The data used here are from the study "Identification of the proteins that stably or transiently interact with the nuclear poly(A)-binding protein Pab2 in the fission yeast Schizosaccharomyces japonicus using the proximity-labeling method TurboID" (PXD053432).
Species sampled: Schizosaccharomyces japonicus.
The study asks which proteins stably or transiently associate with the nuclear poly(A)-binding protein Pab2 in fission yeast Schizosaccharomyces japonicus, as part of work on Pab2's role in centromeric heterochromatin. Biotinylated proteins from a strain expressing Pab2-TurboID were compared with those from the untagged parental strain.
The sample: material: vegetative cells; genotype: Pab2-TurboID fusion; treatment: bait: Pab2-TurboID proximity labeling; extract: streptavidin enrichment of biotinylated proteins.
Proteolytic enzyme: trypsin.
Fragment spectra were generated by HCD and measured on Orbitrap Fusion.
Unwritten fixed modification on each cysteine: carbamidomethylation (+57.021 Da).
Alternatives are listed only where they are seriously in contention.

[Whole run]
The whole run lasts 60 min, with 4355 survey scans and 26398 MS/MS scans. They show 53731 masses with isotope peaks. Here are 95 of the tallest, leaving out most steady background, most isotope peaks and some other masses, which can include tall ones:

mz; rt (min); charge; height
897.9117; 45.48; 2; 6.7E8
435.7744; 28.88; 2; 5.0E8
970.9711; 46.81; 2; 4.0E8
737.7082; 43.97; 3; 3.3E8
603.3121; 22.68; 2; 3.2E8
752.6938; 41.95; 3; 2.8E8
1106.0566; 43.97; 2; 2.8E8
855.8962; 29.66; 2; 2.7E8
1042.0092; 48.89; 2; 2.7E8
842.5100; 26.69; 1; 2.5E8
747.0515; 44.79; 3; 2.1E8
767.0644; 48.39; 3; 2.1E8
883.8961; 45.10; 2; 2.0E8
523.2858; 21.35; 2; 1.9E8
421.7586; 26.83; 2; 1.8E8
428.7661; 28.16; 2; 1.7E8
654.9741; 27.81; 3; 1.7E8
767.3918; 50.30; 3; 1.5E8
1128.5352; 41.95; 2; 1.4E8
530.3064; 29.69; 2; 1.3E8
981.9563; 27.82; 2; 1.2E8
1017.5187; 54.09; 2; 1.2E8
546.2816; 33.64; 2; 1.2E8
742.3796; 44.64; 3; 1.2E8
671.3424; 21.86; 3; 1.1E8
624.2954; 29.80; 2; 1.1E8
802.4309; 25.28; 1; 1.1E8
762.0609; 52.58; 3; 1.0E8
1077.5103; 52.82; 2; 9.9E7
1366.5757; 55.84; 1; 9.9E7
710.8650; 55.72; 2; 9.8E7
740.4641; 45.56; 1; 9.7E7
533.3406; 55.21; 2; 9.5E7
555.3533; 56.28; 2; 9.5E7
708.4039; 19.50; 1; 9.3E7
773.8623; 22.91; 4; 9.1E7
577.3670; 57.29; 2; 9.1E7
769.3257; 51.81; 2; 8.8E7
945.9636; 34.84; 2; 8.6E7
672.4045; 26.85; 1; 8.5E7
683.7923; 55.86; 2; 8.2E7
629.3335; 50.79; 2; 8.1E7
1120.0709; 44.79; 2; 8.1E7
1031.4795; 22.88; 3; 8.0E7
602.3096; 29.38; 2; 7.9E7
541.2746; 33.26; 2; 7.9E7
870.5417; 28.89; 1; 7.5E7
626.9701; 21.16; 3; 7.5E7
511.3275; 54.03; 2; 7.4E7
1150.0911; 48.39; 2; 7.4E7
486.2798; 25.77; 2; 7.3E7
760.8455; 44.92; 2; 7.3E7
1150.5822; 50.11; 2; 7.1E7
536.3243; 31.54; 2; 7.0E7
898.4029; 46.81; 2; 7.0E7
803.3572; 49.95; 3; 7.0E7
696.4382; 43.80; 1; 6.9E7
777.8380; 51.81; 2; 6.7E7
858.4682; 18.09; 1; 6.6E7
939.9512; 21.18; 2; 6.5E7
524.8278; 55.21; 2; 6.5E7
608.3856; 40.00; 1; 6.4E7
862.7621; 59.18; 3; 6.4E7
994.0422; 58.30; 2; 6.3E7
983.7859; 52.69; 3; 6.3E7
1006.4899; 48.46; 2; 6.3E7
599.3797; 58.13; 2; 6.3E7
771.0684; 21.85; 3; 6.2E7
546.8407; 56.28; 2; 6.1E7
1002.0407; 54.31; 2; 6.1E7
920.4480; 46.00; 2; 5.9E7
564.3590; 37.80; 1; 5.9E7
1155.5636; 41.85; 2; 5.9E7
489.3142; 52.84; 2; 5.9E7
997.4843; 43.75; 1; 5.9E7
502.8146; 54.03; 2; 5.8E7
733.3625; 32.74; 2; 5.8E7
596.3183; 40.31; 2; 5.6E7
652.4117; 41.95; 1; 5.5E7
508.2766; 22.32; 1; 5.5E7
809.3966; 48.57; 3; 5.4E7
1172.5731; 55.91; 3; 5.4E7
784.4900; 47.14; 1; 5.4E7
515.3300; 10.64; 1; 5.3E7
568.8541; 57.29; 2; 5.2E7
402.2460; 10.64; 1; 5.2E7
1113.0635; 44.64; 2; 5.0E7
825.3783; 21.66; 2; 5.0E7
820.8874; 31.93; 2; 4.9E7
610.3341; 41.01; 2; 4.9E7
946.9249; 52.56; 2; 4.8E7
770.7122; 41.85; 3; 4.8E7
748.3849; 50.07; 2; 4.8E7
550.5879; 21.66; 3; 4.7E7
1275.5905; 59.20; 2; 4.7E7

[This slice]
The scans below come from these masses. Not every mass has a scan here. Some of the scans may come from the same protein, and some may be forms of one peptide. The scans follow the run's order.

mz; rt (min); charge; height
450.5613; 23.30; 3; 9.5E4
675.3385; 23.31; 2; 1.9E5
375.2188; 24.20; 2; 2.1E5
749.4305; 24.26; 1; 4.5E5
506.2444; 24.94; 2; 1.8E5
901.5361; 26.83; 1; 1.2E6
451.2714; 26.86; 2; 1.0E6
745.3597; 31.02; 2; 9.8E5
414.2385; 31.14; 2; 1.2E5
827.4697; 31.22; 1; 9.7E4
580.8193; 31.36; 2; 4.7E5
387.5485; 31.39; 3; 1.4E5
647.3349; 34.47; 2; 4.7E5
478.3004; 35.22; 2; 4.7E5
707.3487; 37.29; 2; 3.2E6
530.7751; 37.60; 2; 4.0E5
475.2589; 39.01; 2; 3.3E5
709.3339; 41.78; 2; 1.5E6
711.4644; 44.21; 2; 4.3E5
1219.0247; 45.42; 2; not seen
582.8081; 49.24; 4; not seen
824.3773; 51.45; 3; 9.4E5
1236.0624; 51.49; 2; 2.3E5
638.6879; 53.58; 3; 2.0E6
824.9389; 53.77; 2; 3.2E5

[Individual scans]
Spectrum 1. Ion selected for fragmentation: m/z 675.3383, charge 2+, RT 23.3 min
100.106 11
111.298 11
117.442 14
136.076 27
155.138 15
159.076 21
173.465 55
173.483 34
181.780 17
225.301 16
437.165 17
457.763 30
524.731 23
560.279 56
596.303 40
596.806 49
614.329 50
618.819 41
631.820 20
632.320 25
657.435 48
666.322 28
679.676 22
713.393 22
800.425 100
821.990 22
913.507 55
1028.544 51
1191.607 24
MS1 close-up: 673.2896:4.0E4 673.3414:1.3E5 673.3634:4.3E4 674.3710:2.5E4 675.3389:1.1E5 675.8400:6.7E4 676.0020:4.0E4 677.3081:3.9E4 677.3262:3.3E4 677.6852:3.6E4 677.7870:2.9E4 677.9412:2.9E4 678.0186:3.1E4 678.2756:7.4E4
Putative IDs:
- SAYDLSVHSAATK (confidence 99%)
From: glycine--tRNA ligase (grs1, B6K0F9)
Peak identities:
100.106 11 unknown
111.298 11 unknown
117.442 14 unknown
136.076 27 imm Y
155.138 15 unknown
159.076 21 b2+
173.465 55 unknown
173.483 34 unknown
181.780 17 unknown
225.301 16 unknown
437.165 17 b4+
457.763 30 unknown
524.731 23 unknown
560.279 56 unknown
596.303 40 y11++
596.806 49 y11++ iso1
614.329 50 y6+
618.819 41 unknown
631.820 20 y12++
632.320 25 y12++ iso1
657.435 48 unknown
666.322 28 precursor-H2O++
679.676 22 unknown
713.393 22 y7+
800.425 100 y8+
821.990 22 unknown
913.507 55 y9+
1028.544 51 y10+
1191.607 24 y11+

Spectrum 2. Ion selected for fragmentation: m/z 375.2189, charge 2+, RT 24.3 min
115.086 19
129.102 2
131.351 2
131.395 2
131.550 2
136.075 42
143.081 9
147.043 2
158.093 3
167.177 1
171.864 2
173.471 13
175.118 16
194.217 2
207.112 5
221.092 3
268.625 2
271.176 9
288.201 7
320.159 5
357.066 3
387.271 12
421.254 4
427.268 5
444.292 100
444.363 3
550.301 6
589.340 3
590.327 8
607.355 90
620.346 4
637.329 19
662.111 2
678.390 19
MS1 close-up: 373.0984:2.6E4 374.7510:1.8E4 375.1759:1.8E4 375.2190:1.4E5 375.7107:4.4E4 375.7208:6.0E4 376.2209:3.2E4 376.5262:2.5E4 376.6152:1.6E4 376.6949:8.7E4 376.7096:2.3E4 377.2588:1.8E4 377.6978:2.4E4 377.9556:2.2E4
Putative IDs:
- AAYGVLR (confidence 99%)
From: 40S ribosomal protein S3 (rps3, B6K7U2)
Peak identities:
115.086 19 a2+
129.102 2 unknown
131.351 2 unknown
131.395 2 unknown
131.550 2 unknown
136.075 42 imm Y
143.081 9 b2+
147.043 2 unknown
158.093 3 y1-NH3+
167.177 1 unknown
171.864 2 unknown
173.471 13 unknown
175.118 16 y1+
194.217 2 unknown
207.112 5 unknown
221.092 3 int(YG)
268.625 2 unknown
271.176 9 y2-NH3+
288.201 7 y2+
320.159 5 int(YGV)
357.066 3 unknown
387.271 12 y3+
421.254 4 unknown
427.268 5 y4-NH3+
444.292 100 y4+
444.363 3 unknown
550.301 6 unknown
589.340 3 unknown
590.327 8 y5-NH3+
607.355 90 y5+
620.346 4 unknown
637.329 19 unknown
662.111 2 unknown
678.390 19 y6+

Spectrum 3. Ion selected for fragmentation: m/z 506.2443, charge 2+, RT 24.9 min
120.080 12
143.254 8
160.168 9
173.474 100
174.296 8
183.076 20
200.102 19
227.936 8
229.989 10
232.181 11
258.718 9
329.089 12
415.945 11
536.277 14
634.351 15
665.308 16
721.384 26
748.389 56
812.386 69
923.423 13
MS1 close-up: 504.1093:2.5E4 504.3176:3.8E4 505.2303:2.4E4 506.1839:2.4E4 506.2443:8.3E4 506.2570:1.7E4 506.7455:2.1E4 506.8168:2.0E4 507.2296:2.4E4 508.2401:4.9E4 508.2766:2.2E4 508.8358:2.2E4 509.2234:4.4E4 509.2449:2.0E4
Putative IDs:
- AQFEELM[+15.9949]K (confidence 90%)
From: glycine--tRNA ligase (grs1, B6K0F9)
Peak identities:
120.080 12 imm F
143.254 8 unknown
160.168 9 unknown
173.474 100 unknown
174.296 8 unknown
183.076 20 b2-NH3+
200.102 19 b2+
227.936 8 unknown
229.989 10 unknown
232.181 11 unknown
258.718 9 unknown
329.089 12 unknown
415.945 11 unknown
536.277 14 y4+
634.351 15 unknown
665.308 16 y5+
721.384 26 unknown
748.389 56 y6-CH4SO+
812.386 69 y6+
923.423 13 y7-NH3+

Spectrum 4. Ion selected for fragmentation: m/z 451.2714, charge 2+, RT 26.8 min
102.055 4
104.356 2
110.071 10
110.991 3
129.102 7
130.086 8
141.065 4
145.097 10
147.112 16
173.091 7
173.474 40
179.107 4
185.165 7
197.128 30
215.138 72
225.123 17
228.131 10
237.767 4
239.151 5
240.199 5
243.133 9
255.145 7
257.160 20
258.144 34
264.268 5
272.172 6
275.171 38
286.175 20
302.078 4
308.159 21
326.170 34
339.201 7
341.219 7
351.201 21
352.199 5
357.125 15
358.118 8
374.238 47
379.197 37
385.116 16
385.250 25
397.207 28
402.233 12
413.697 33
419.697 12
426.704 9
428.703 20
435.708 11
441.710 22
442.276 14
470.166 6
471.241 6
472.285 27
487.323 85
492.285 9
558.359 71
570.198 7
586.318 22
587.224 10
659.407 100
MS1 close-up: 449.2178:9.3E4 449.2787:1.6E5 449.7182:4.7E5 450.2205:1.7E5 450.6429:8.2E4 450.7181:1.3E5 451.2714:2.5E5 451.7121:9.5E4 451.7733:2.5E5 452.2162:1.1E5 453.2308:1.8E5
Putative IDs:
- ELTALVQK (confidence 99%)
From: 40S ribosomal protein S3 (rps3, B6K7U2)
Peak identities:
102.055 4 a1+
104.356 2 unknown
110.071 10 unknown
110.991 3 unknown
129.102 7 y1-H2O+
130.086 8 y1-NH3+
141.065 4 unknown
145.097 10 int(TA-CO)
147.112 16 y1+
173.091 7 int(TA)
173.474 40 unknown
179.107 4 unknown
185.165 7 unknown
197.128 30 unknown
215.138 72 a2+
225.123 17 b2-H2O+
228.131 10 int(VQ)
237.767 4 unknown
239.151 5 unknown
240.199 5 unknown
243.133 9 b2+
255.145 7 unknown
257.160 20 y2-H2O+
258.144 34 y2-NH3+
264.268 5 unknown
272.172 6 unknown
275.171 38 y2+
286.175 20 int(LTA)
302.078 4 unknown
308.159 21 unknown
326.170 34 b3-H2O+
339.201 7 unknown
341.219 7 int(LVQ)
351.201 21 unknown
352.199 5 unknown
357.125 15 unknown
358.118 8 unknown
374.238 47 y3+
379.197 37 unknown
385.116 16 unknown
385.250 25 unknown
397.207 28 b4-H2O+
402.233 12 unknown
413.697 33 unknown
419.697 12 unknown
426.704 9 unknown
428.703 20 unknown
435.708 11 unknown
441.710 22 unknown
442.276 14 unknown
470.166 6 unknown
471.241 6 unknown
472.285 27 unknown
487.323 85 y4+
492.285 9 unknown
558.359 71 y5+
570.198 7 unknown
586.318 22 unknown
587.224 10 unknown
659.407 100 y6+

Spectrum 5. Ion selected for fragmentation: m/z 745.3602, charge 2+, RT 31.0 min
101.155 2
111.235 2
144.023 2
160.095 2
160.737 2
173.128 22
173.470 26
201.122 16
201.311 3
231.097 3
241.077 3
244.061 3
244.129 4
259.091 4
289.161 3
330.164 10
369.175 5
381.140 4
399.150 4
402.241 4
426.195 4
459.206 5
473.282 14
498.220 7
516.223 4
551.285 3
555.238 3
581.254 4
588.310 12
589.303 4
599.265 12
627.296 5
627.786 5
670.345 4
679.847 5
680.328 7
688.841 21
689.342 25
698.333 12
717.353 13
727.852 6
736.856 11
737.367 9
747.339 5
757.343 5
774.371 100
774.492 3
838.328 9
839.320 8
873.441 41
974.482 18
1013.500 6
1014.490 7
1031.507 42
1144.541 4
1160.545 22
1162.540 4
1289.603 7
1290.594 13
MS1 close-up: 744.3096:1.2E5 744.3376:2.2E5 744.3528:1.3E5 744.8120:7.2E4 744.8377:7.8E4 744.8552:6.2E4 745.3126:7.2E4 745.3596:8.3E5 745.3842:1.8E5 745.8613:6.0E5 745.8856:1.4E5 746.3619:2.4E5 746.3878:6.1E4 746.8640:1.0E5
Putative IDs:
- SLEEGTVGEDALNR (confidence 99%)
From: Uncharacterized protein (new4, B6JYA6)
Peak identities:
101.155 2 unknown
111.235 2 unknown
144.023 2 unknown
160.095 2 unknown
160.737 2 unknown
173.128 22 a2+
173.470 26 unknown
201.122 16 b2+
201.311 3 unknown
231.097 3 int(EE-CO)
241.077 3 unknown
244.061 3 unknown
244.129 4 unknown
259.091 4 int(EE)
289.161 3 y2+
330.164 10 b3+
369.175 5 unknown
381.140 4 unknown
399.150 4 unknown
402.241 4 y3+
426.195 4 unknown
459.206 5 b4+
473.282 14 y4+
498.220 7 b5-H2O+
516.223 4 b5+
551.285 3 unknown
555.238 3 unknown
581.254 4 unknown
588.310 12 y5+
589.303 4 unknown
599.265 12 b6-H2O+
627.296 5 unknown
627.786 5 unknown
670.345 4 unknown
679.847 5 unknown
680.328 7 unknown
688.841 21 unknown
689.342 25 unknown
698.333 12 b7-H2O+
717.353 13 y6+
727.852 6 unknown
736.856 11 precursor-NH3++
737.367 9 unknown
747.339 5 unknown
757.343 5 y7-NH3+
774.371 100 y7+
774.492 3 unknown
838.328 9 unknown
839.320 8 unknown
873.441 41 y8+
974.482 18 y9+
1013.500 6 y10-H2O+
1014.490 7 y10-NH3+
1031.507 42 y10+
1144.541 4 unknown
1160.545 22 y11+
1162.540 4 unknown
1289.603 7 y12+
1290.594 13 unknown

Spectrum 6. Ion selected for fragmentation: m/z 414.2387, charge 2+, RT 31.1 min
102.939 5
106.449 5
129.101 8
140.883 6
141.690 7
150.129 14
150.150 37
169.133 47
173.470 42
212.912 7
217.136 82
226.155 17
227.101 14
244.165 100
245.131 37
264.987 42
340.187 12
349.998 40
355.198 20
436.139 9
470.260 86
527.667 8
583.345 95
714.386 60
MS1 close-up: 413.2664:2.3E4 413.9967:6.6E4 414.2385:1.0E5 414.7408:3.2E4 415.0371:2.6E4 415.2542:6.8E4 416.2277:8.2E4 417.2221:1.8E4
Putative IDs:
- IMLPEPK (confidence 99%)
From: 40S ribosomal protein S3 (rps3, B6K7U2)
Peak identities:
102.939 5 unknown
106.449 5 unknown
129.101 8 y1-H2O+
140.883 6 unknown
141.690 7 unknown
150.129 14 unknown
150.150 37 unknown
169.133 47 unknown
173.470 42 unknown
212.912 7 unknown
217.136 82 a2+
226.155 17 y2-H2O+
227.101 14 int(PE)
244.165 100 y2+
245.131 37 b2+
264.987 42 unknown
340.187 12 int(LPE)
349.998 40 unknown
355.198 20 y3-H2O+
436.139 9 unknown
470.260 86 y4+
527.667 8 unknown
583.345 95 y5+
714.386 60 y6+

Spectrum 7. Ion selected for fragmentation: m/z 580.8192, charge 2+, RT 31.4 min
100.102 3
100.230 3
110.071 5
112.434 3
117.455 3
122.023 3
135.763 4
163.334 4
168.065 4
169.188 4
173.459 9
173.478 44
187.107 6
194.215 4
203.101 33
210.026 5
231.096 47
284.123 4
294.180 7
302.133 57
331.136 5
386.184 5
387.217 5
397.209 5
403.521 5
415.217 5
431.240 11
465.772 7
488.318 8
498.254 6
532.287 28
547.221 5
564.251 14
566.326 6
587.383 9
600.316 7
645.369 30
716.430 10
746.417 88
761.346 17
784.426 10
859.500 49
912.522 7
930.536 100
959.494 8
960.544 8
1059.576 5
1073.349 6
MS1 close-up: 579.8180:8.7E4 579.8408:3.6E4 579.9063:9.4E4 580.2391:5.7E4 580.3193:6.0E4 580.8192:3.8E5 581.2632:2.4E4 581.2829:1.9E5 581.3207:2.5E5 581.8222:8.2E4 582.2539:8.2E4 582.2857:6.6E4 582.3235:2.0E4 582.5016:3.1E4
Putative IDs:
- TEALTITHFK (confidence 99%)
From: BAR adaptor protein Hob1 (hob1, B6JXP4)
Peak identities:
100.102 3 unknown
100.230 3 unknown
110.071 5 imm H
112.434 3 unknown
117.455 3 unknown
122.023 3 unknown
135.763 4 unknown
163.334 4 unknown
168.065 4 unknown
169.188 4 unknown
173.459 9 unknown
173.478 44 unknown
187.107 6 unknown
194.215 4 unknown
203.101 33 a2+
210.026 5 unknown
231.096 47 b2+
284.123 4 b3-H2O+
294.180 7 y2+
302.133 57 b3+
331.136 5 unknown
386.184 5 int(THF)
387.217 5 unknown
397.209 5 b4-H2O+
403.521 5 unknown
415.217 5 b4+
431.240 11 y3+
465.772 7 y8++
488.318 8 unknown
498.254 6 b5-H2O+
532.287 28 y4+
547.221 5 unknown
564.251 14 unknown
566.326 6 unknown
587.383 9 unknown
600.316 7 unknown
645.369 30 y5+
716.430 10 unknown
746.417 88 y6+
761.346 17 unknown
784.426 10 unknown
859.500 49 y7+
912.522 7 y8-H2O+
930.536 100 y8+
959.494 8 unknown
960.544 8 unknown
1059.576 5 y9+
1073.349 6 unknown

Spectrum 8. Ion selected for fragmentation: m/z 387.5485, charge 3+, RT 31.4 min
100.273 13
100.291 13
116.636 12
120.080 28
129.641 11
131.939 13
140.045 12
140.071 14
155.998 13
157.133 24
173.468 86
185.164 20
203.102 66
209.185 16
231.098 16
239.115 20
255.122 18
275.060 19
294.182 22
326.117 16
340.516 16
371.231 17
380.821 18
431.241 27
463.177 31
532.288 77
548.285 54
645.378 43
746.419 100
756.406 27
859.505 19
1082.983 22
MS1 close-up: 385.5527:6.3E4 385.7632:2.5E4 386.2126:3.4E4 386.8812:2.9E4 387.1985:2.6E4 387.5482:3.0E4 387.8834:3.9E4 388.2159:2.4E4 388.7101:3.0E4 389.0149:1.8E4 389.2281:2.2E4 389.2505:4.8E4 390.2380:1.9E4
Same neutral mass as scan 7, at another charge and at about the same time. The peaks in common include scan 7's b2+, y2+, y3+, y4+, y5+, y6+ and y7+.
Putative IDs:
- TEALTITHFK (confidence 99%)
From: BAR adaptor protein Hob1 (hob1, B6JXP4)
Peak identities:
100.273 13 unknown
100.291 13 unknown
116.636 12 unknown
120.080 28 imm F
129.641 11 unknown
131.939 13 unknown
140.045 12 unknown
140.071 14 unknown
155.998 13 unknown
157.133 24 unknown
173.468 86 unknown
185.164 20 unknown
203.102 66 a2+
209.185 16 unknown
231.098 16 b2+
239.115 20 int(TH)
255.122 18 unknown
275.060 19 unknown
294.182 22 y2+
326.117 16 unknown
340.516 16 unknown
371.231 17 unknown
380.821 18 unknown
431.241 27 y3+
463.177 31 unknown
532.288 77 y4+
548.285 54 unknown
645.378 43 y5+
746.419 100 y6+
756.406 27 unknown
859.505 19 y7+
1082.983 22 unknown

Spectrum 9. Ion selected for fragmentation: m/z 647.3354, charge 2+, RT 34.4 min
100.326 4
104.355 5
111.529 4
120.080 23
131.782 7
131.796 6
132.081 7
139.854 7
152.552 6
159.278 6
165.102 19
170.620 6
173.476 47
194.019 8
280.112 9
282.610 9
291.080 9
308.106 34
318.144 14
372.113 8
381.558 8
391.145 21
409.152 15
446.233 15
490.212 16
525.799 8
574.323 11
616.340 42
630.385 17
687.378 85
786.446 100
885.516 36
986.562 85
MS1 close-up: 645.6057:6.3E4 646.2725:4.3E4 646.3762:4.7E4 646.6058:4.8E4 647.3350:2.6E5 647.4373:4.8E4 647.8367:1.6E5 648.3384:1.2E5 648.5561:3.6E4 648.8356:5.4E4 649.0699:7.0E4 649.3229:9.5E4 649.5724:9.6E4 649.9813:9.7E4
Putative IDs:
- FCTVVAGLQGNK (confidence 99%)
From: CAF assembly factor complex large subunit Pcf1 (pcf1, B6K6E2)
Peak identities:
100.326 4 unknown
104.355 5 unknown
111.529 4 unknown
120.080 23 imm F
131.782 7 unknown
131.796 6 unknown
132.081 7 unknown
139.854 7 unknown
152.552 6 unknown
159.278 6 unknown
165.102 19 unknown
170.620 6 unknown
173.476 47 unknown
194.019 8 unknown
280.112 9 a2+
282.610 9 unknown
291.080 9 unknown
308.106 34 b2+
318.144 14 unknown
372.113 8 unknown
381.558 8 unknown
391.145 21 b3-H2O+
409.152 15 b3+
446.233 15 y4+
490.212 16 b4-H2O+
525.799 8 unknown
574.323 11 unknown
616.340 42 y6+
630.385 17 unknown
687.378 85 y7+
786.446 100 y8+
885.516 36 y9+
986.562 85 y10+

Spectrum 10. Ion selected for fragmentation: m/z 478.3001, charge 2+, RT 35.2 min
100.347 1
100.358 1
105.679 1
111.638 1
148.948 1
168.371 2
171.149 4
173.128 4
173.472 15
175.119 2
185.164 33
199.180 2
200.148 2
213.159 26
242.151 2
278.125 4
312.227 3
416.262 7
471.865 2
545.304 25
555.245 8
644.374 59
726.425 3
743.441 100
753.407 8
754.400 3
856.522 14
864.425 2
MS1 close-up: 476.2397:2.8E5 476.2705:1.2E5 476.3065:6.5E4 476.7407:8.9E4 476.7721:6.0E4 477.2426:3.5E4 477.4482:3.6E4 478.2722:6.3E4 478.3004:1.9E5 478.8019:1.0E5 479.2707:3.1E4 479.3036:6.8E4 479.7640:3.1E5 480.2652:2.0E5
Putative IDs:
- VLVVEQLR (confidence 99%)
From: CAF assembly factor complex large subunit Pcf1 (pcf1, B6K6E2)
Peak identities:
100.347 1 unknown
100.358 1 unknown
105.679 1 unknown
111.638 1 unknown
148.948 1 unknown
168.371 2 unknown
171.149 4 unknown
173.128 4 unknown
173.472 15 unknown
175.119 2 y1+
185.164 33 a2+
199.180 2 unknown
200.148 2 unknown
213.159 26 b2+
242.151 2 int(QL)
278.125 4 unknown
312.227 3 b3+
416.262 7 y3+
471.865 2 unknown
545.304 25 y4+
555.245 8 unknown
644.374 59 y5+
726.425 3 unknown
743.441 100 y6+
753.407 8 unknown
754.400 3 unknown
856.522 14 y7+
864.425 2 unknown

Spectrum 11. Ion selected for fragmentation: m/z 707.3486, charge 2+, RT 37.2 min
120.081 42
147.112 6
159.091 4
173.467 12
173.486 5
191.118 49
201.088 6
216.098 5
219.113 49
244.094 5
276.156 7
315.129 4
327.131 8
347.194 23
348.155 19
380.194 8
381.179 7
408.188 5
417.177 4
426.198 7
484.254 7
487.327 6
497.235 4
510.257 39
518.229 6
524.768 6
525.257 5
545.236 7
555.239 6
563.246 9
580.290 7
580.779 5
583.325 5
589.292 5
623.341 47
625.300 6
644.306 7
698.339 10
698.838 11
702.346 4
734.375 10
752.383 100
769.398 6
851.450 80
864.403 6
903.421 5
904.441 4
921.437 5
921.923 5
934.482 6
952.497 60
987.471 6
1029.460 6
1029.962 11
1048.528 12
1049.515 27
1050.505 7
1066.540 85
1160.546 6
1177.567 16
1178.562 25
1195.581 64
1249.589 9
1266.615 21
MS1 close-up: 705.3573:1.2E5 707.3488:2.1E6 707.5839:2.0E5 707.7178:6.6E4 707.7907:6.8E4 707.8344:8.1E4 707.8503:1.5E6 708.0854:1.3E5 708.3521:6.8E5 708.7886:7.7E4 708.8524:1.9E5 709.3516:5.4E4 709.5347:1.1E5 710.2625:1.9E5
Putative IDs:
- FAENTVELYAEK (confidence 99%)
From: 40S ribosomal protein S3 (rps3, B6K7U2)
Peak identities:
120.081 42 imm F
147.112 6 y1+
159.091 4 unknown
173.467 12 unknown
173.486 5 unknown
191.118 49 a2+
201.088 6 int(AE)
216.098 5 int(NT)
219.113 49 b2+
244.094 5 int(EN)
276.156 7 y2+
315.129 4 int(AEN)
327.131 8 unknown
347.194 23 y3+
348.155 19 b3+
380.194 8 unknown
381.179 7 unknown
408.188 5 unknown
417.177 4 unknown
426.198 7 unknown
484.254 7 unknown
487.327 6 unknown
497.235 4 unknown
510.257 39 y4+
518.229 6 unknown
524.768 6 y9-H2O++
525.257 5 y9-NH3++
545.236 7 b5-H2O+
555.239 6 unknown
563.246 9 b5+
580.290 7 unknown
580.779 5 unknown
583.325 5 unknown
589.292 5 y10-H2O++
623.341 47 y5+
625.300 6 y11-NH3++
644.306 7 b6-H2O+
698.339 10 precursor-H2O++
698.838 11 precursor-NH3++
702.346 4 unknown
734.375 10 y6-H2O+
752.383 100 y6+
769.398 6 unknown
851.450 80 y7+
864.403 6 unknown
903.421 5 unknown
904.441 4 b8+
921.437 5 unknown
921.923 5 unknown
934.482 6 y8-H2O+
952.497 60 y8+
987.471 6 unknown
1029.460 6 unknown
1029.962 11 unknown
1048.528 12 y9-H2O+
1049.515 27 y9-NH3+
1050.505 7 unknown
1066.540 85 y9+
1160.546 6 unknown
1177.567 16 y10-H2O+
1178.562 25 y10-NH3+
1195.581 64 y10+
1249.589 9 unknown
1266.615 21 y11+

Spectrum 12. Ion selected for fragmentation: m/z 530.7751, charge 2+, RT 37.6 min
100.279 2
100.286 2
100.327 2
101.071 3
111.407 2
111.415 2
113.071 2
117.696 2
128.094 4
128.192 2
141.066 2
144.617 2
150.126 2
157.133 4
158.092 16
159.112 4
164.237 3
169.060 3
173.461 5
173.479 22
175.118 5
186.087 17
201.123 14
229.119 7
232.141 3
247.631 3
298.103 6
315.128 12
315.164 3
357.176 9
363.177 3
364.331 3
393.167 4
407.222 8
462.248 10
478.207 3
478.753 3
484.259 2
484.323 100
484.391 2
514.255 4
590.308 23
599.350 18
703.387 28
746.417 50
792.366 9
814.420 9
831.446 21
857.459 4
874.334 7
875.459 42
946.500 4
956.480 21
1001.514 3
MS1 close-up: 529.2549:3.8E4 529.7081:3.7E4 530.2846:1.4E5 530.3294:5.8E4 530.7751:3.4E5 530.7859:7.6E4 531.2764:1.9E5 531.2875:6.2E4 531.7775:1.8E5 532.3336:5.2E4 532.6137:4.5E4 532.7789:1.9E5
Putative IDs:
- NAEFDPLVR (confidence 99%)
From: glycine--tRNA ligase (grs1, B6K0F9)
Peak identities:
100.279 2 unknown
100.286 2 unknown
100.327 2 unknown
101.071 3 unknown
111.407 2 unknown
111.415 2 unknown
113.071 2 unknown
117.696 2 unknown
128.094 4 unknown
128.192 2 unknown
141.066 2 unknown
144.617 2 unknown
150.126 2 unknown
157.133 4 unknown
158.092 16 a2+
159.112 4 unknown
164.237 3 unknown
169.060 3 b2-NH3+
173.461 5 unknown
173.479 22 unknown
175.118 5 y1+
186.087 17 b2+
201.123 14 unknown
229.119 7 unknown
232.141 3 unknown
247.631 3 unknown
298.103 6 b3-NH3+
315.128 12 b3+
315.164 3 unknown
357.176 9 unknown
363.177 3 unknown
364.331 3 unknown
393.167 4 unknown
407.222 8 unknown
462.248 10 unknown
478.207 3 unknown
478.753 3 unknown
484.259 2 unknown
484.323 100 y4+
484.391 2 unknown
514.255 4 unknown
590.308 23 unknown
599.350 18 y5+
703.387 28 unknown
746.417 50 y6+
792.366 9 unknown
814.420 9 unknown
831.446 21 unknown
857.459 4 unknown
874.334 7 unknown
875.459 42 y7+
946.500 4 y8+
956.480 21 unknown
1001.514 3 unknown

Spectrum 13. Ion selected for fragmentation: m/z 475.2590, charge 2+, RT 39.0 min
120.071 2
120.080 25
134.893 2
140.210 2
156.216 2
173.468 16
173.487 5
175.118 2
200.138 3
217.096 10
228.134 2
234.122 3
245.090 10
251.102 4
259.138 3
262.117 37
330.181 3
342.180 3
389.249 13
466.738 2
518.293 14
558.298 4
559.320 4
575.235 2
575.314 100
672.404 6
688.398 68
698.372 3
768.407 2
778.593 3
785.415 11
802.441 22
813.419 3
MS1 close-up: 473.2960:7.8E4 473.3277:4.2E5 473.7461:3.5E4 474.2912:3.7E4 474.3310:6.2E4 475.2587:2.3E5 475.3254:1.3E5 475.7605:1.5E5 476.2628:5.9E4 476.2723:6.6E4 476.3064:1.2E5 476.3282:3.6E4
Putative IDs:
- FNIGEITR (confidence 99%)
From: BAR adaptor protein Hob1 (hob1, B6JXP4)
Peak identities:
120.071 2 unknown
120.080 25 imm F
134.893 2 unknown
140.210 2 unknown
156.216 2 unknown
173.468 16 unknown
173.487 5 unknown
175.118 2 y1+
200.138 3 int(NI-CO)
217.096 10 unknown
228.134 2 int(NI)
234.122 3 a2+
245.090 10 b2-NH3+
251.102 4 unknown
259.138 3 y2-NH3+
262.117 37 b2+
330.181 3 unknown
342.180 3 unknown
389.249 13 y3+
466.738 2 unknown
518.293 14 y4+
558.298 4 unknown
559.320 4 unknown
575.235 2 unknown
575.314 100 y5+
672.404 6 unknown
688.398 68 y6+
698.372 3 unknown
768.407 2 unknown
778.593 3 unknown
785.415 11 y7-NH3+
802.441 22 y7+
813.419 3 unknown

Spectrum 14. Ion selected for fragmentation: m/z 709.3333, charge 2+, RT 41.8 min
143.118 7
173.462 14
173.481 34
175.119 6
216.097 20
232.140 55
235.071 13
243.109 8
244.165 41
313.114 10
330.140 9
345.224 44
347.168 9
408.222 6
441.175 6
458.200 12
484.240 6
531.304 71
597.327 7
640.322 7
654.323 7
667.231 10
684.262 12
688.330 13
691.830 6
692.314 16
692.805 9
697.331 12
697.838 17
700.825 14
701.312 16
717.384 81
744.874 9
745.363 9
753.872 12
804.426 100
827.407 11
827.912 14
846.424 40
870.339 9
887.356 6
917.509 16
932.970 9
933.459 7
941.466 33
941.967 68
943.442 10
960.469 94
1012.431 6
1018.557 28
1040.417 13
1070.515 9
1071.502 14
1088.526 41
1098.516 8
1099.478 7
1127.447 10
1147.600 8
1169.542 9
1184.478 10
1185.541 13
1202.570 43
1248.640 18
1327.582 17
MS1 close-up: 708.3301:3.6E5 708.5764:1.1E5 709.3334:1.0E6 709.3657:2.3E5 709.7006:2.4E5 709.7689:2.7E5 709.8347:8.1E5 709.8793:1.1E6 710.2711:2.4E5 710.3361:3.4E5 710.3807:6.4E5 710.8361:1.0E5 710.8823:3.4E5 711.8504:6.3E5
Putative IDs:
- TNNQNEWWIGR (confidence 99%)
From: BAR adaptor protein Hob1 (hob1, B6JXP4)
Peak identities:
143.118 7 unknown
173.462 14 unknown
173.481 34 unknown
175.119 6 y1+
216.097 20 b2+
232.140 55 y2+
235.071 13 unknown
243.109 8 int(NQ)
244.165 41 unknown
313.114 10 b3-NH3+
330.140 9 b3+
345.224 44 y3+
347.168 9 unknown
408.222 6 unknown
441.175 6 b4-NH3+
458.200 12 b4+
484.240 6 unknown
531.304 71 y4+
597.327 7 unknown
640.322 7 unknown
654.323 7 unknown
667.231 10 unknown
684.262 12 b6-NH3+
688.330 13 unknown
691.830 6 unknown
692.314 16 unknown
692.805 9 unknown
697.331 12 unknown
697.838 17 unknown
700.825 14 precursor-NH3++
701.312 16 unknown
717.384 81 y5+
744.874 9 unknown
745.363 9 unknown
753.872 12 unknown
804.426 100 unknown
827.407 11 unknown
827.912 14 unknown
846.424 40 y6+
870.339 9 b7-NH3+
887.356 6 b7+
917.509 16 unknown
932.970 9 unknown
933.459 7 unknown
941.466 33 unknown
941.967 68 unknown
943.442 10 y7-NH3+
960.469 94 y7+
1012.431 6 unknown
1018.557 28 unknown
1040.417 13 unknown
1070.515 9 y8-H2O+
1071.502 14 y8-NH3+
1088.526 41 y8+
1098.516 8 unknown
1099.478 7 unknown
1127.447 10 unknown
1147.600 8 unknown
1169.542 9 unknown
1184.478 10 unknown
1185.541 13 y9-NH3+
1202.570 43 y9+
1248.640 18 unknown
1327.582 17 unknown
Probably co-isolated: AVTETLPAEVFNK [z=2] - 408.222 y3+, 804.426 y7+, 917.509 y8+, 1018.557 y9+, 1147.600 y10+, 1248.640 y11+

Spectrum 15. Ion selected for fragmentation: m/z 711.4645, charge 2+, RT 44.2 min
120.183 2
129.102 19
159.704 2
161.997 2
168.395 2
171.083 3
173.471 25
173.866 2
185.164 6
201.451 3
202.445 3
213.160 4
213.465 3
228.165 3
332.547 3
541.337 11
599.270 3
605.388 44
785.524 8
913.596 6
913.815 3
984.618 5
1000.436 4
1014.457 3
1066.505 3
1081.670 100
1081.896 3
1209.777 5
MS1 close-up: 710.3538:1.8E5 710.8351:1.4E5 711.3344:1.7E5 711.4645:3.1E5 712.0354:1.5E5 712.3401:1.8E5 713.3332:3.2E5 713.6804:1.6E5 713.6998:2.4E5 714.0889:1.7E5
Putative IDs:
- IVKPAQALITVIR (confidence 90%)
From: BAR adaptor protein Hob1 (hob1, B6JXP4)
Peak identities:
120.183 2 unknown
129.102 19 unknown
159.704 2 unknown
161.997 2 unknown
168.395 2 unknown
171.083 3 unknown
173.471 25 unknown
173.866 2 unknown
185.164 6 a2+
201.451 3 unknown
202.445 3 unknown
213.160 4 b2+
213.465 3 unknown
228.165 3 unknown
332.547 3 unknown
541.337 11 y10++
599.270 3 unknown
605.388 44 y11++
785.524 8 y7+
913.596 6 unknown
913.815 3 unknown
984.618 5 y9+
1000.436 4 unknown
1014.457 3 unknown
1066.505 3 unknown
1081.670 100 y10+
1081.896 3 unknown
1209.777 5 y11+

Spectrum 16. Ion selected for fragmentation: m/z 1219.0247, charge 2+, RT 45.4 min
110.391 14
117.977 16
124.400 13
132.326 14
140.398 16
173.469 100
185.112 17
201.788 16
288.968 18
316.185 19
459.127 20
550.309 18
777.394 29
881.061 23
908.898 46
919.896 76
Putative IDs: none found

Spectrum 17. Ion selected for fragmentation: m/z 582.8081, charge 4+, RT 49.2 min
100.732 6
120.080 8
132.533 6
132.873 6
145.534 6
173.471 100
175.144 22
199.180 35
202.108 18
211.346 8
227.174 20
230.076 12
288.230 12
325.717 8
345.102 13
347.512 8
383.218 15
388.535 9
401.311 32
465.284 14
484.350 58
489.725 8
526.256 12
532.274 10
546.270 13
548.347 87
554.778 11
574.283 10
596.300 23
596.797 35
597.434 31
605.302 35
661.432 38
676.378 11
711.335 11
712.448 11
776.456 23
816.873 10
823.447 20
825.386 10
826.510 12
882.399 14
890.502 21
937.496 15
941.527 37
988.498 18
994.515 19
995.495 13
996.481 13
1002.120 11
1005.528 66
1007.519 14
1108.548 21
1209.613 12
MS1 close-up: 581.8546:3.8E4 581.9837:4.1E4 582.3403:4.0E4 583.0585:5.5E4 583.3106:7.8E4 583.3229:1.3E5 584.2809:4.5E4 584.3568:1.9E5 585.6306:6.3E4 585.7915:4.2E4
Putative IDs: unknown

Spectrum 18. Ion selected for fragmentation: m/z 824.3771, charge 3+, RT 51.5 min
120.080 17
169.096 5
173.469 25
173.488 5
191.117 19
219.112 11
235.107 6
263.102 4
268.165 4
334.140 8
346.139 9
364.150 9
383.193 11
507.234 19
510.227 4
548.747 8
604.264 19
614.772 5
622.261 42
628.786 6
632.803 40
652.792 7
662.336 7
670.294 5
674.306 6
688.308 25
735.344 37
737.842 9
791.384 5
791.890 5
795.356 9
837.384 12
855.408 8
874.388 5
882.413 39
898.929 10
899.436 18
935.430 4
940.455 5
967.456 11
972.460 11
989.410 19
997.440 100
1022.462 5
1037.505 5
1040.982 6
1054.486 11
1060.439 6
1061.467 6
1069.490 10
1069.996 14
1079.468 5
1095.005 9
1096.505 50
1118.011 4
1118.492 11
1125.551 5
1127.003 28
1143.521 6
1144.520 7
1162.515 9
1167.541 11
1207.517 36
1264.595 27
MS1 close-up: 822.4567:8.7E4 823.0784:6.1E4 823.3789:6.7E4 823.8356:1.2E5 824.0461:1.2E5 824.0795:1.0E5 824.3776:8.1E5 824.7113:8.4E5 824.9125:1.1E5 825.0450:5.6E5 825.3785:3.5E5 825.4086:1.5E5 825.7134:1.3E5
Putative IDs:
- FADGFM[+15.9949]IHSGQPAVDFIDCATR (confidence 99%)
From: 40S ribosomal protein S3 (rps3, B6K7U2)
Peak identities:
120.080 17 imm F
169.096 5 int(PA)
173.469 25 unknown
173.488 5 unknown
191.117 19 a2+
219.112 11 b2+
235.107 6 int(DF-CO)
263.102 4 int(DF)
268.165 4 int(PAV)
334.140 8 b3+
346.139 9 unknown
364.150 9 unknown
383.193 11 int(PAVD)
507.234 19 y4+
510.227 4 unknown
548.747 8 unknown
604.264 19 b11++
614.772 5 unknown
622.261 42 y5+
628.786 6 unknown
632.803 40 y11++
652.792 7 b12++
662.336 7 unknown
670.294 5 unknown
674.306 6 unknown
688.308 25 b13++
735.344 37 y6+
737.842 9 b14++
791.384 5 unknown
791.890 5 unknown
795.356 9 b15++
837.384 12 y15++
855.408 8 unknown
874.388 5 unknown
882.413 39 y7+
898.929 10 unknown
899.436 18 unknown
935.430 4 unknown
940.455 5 unknown
967.456 11 y17++
972.460 11 unknown
989.410 19 unknown
997.440 100 y8+
1022.462 5 unknown
1037.505 5 unknown
1040.982 6 y18++
1054.486 11 unknown
1060.439 6 unknown
1061.467 6 unknown
1069.490 10 y19++
1069.996 14 y19++ iso1
1079.468 5 b10+
1095.005 9 y20-CH4SO++
1096.505 50 y9+
1118.011 4 y20-H2O++
1118.492 11 y20-NH3++
1125.551 5 unknown
1127.003 28 y20++
1143.521 6 b11-CH4SO+
1144.520 7 b11-CH4SO+ iso1
1162.515 9 y21++
1167.541 11 y10+
1207.517 36 b11+
1264.595 27 y11+

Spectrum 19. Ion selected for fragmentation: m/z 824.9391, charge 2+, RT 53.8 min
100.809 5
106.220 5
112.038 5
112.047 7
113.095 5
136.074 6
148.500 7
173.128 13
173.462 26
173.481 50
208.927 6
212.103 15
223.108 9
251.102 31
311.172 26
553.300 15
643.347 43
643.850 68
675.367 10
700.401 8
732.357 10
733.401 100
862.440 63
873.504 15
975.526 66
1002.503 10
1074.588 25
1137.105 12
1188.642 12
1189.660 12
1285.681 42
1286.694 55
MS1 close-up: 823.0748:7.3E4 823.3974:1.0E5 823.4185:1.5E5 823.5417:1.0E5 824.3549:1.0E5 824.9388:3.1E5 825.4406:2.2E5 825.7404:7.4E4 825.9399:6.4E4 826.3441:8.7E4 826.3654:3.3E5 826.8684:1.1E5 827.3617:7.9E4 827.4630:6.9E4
Putative IDs:
- SYIPNVIEPSFGLGR (confidence 99%)
From: glycine--tRNA ligase (grs1, B6K0F9)
Peak identities:
100.809 5 unknown
106.220 5 unknown
112.038 5 unknown
112.047 7 unknown
113.095 5 unknown
136.074 6 imm Y
148.500 7 unknown
173.128 13 unknown
173.462 26 unknown
173.481 50 unknown
208.927 6 unknown
212.103 15 int(PN)
223.108 9 a2+
251.102 31 b2+
311.172 26 int(PNV)
553.300 15 int(PNVIE)
643.347 43 y12++
643.850 68 unknown
675.367 10 unknown
700.401 8 unknown
732.357 10 unknown
733.401 100 y7+
862.440 63 y8+
873.504 15 unknown
975.526 66 y9+
1002.503 10 unknown
1074.588 25 y10+
1137.105 12 unknown
1188.642 12 y11+
1189.660 12 unknown
1285.681 42 y12+
1286.694 55 y12+ iso1

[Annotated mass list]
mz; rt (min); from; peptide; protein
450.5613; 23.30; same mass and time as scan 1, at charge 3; SAYDLSVHSAATK; grs1
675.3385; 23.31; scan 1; SAYDLSVHSAATK; grs1
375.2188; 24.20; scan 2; AAYGVLR; rps3
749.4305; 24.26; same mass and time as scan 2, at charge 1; AAYGVLR; rps3
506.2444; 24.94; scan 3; AQFEELM[+15.9949]K; grs1
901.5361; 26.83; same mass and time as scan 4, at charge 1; ELTALVQK; rps3
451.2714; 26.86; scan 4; ELTALVQK; rps3
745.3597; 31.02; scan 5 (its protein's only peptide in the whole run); SLEEGTVGEDALNR; new4 (rests on one peptide)
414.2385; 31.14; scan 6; IMLPEPK; rps3
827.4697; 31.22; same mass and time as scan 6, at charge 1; IMLPEPK; rps3
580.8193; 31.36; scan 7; TEALTITHFK; hob1
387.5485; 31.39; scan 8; TEALTITHFK; hob1
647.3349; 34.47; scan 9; FCTVVAGLQGNK; pcf1
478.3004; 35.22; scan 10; VLVVEQLR; pcf1
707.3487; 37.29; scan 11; FAENTVELYAEK; rps3
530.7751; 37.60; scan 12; NAEFDPLVR; grs1
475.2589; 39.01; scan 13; FNIGEITR; hob1
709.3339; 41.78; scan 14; TNNQNEWWIGR; hob1
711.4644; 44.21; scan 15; IVKPAQALITVIR; hob1
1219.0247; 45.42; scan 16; unassigned; -
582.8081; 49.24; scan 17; unassigned; -
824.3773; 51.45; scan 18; FADGFM[+15.9949]IHSGQPAVDFIDCATR; rps3
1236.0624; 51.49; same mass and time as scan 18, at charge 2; FADGFM[+15.9949]IHSGQPAVDFIDCATR; rps3
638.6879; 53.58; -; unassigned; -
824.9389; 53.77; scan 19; SYIPNVIEPSFGLGR; grs1

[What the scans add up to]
- Scans 1, 3, 12 and 19: 4 peptides of glycine--tRNA ligase (grs1, B6K0F9). These scans cover residues 13-20, 387-399, 491-505 and 546-554 of its 653 residues.
- Scans 2, 4, 6, 11 and 18: 5 peptides of 40S ribosomal protein S3 (rps3, B6K7U2). These scans cover residues 69-76, 80-91, 119-125, 153-174 and 189-195 of its 251 residues.
- Scans 7, 8, 13, 14 and 15: 4 peptides of BAR adaptor protein Hob1 (hob1, B6JXP4). These scans cover residues 21-28, 128-140, 267-276 and 431-441 of its 456 residues.
- Scans 9 and 10: 2 peptides of CAF assembly factor complex large subunit Pcf1 (pcf1, B6K6E2). These scans cover residues 490-509 of its 551 residues.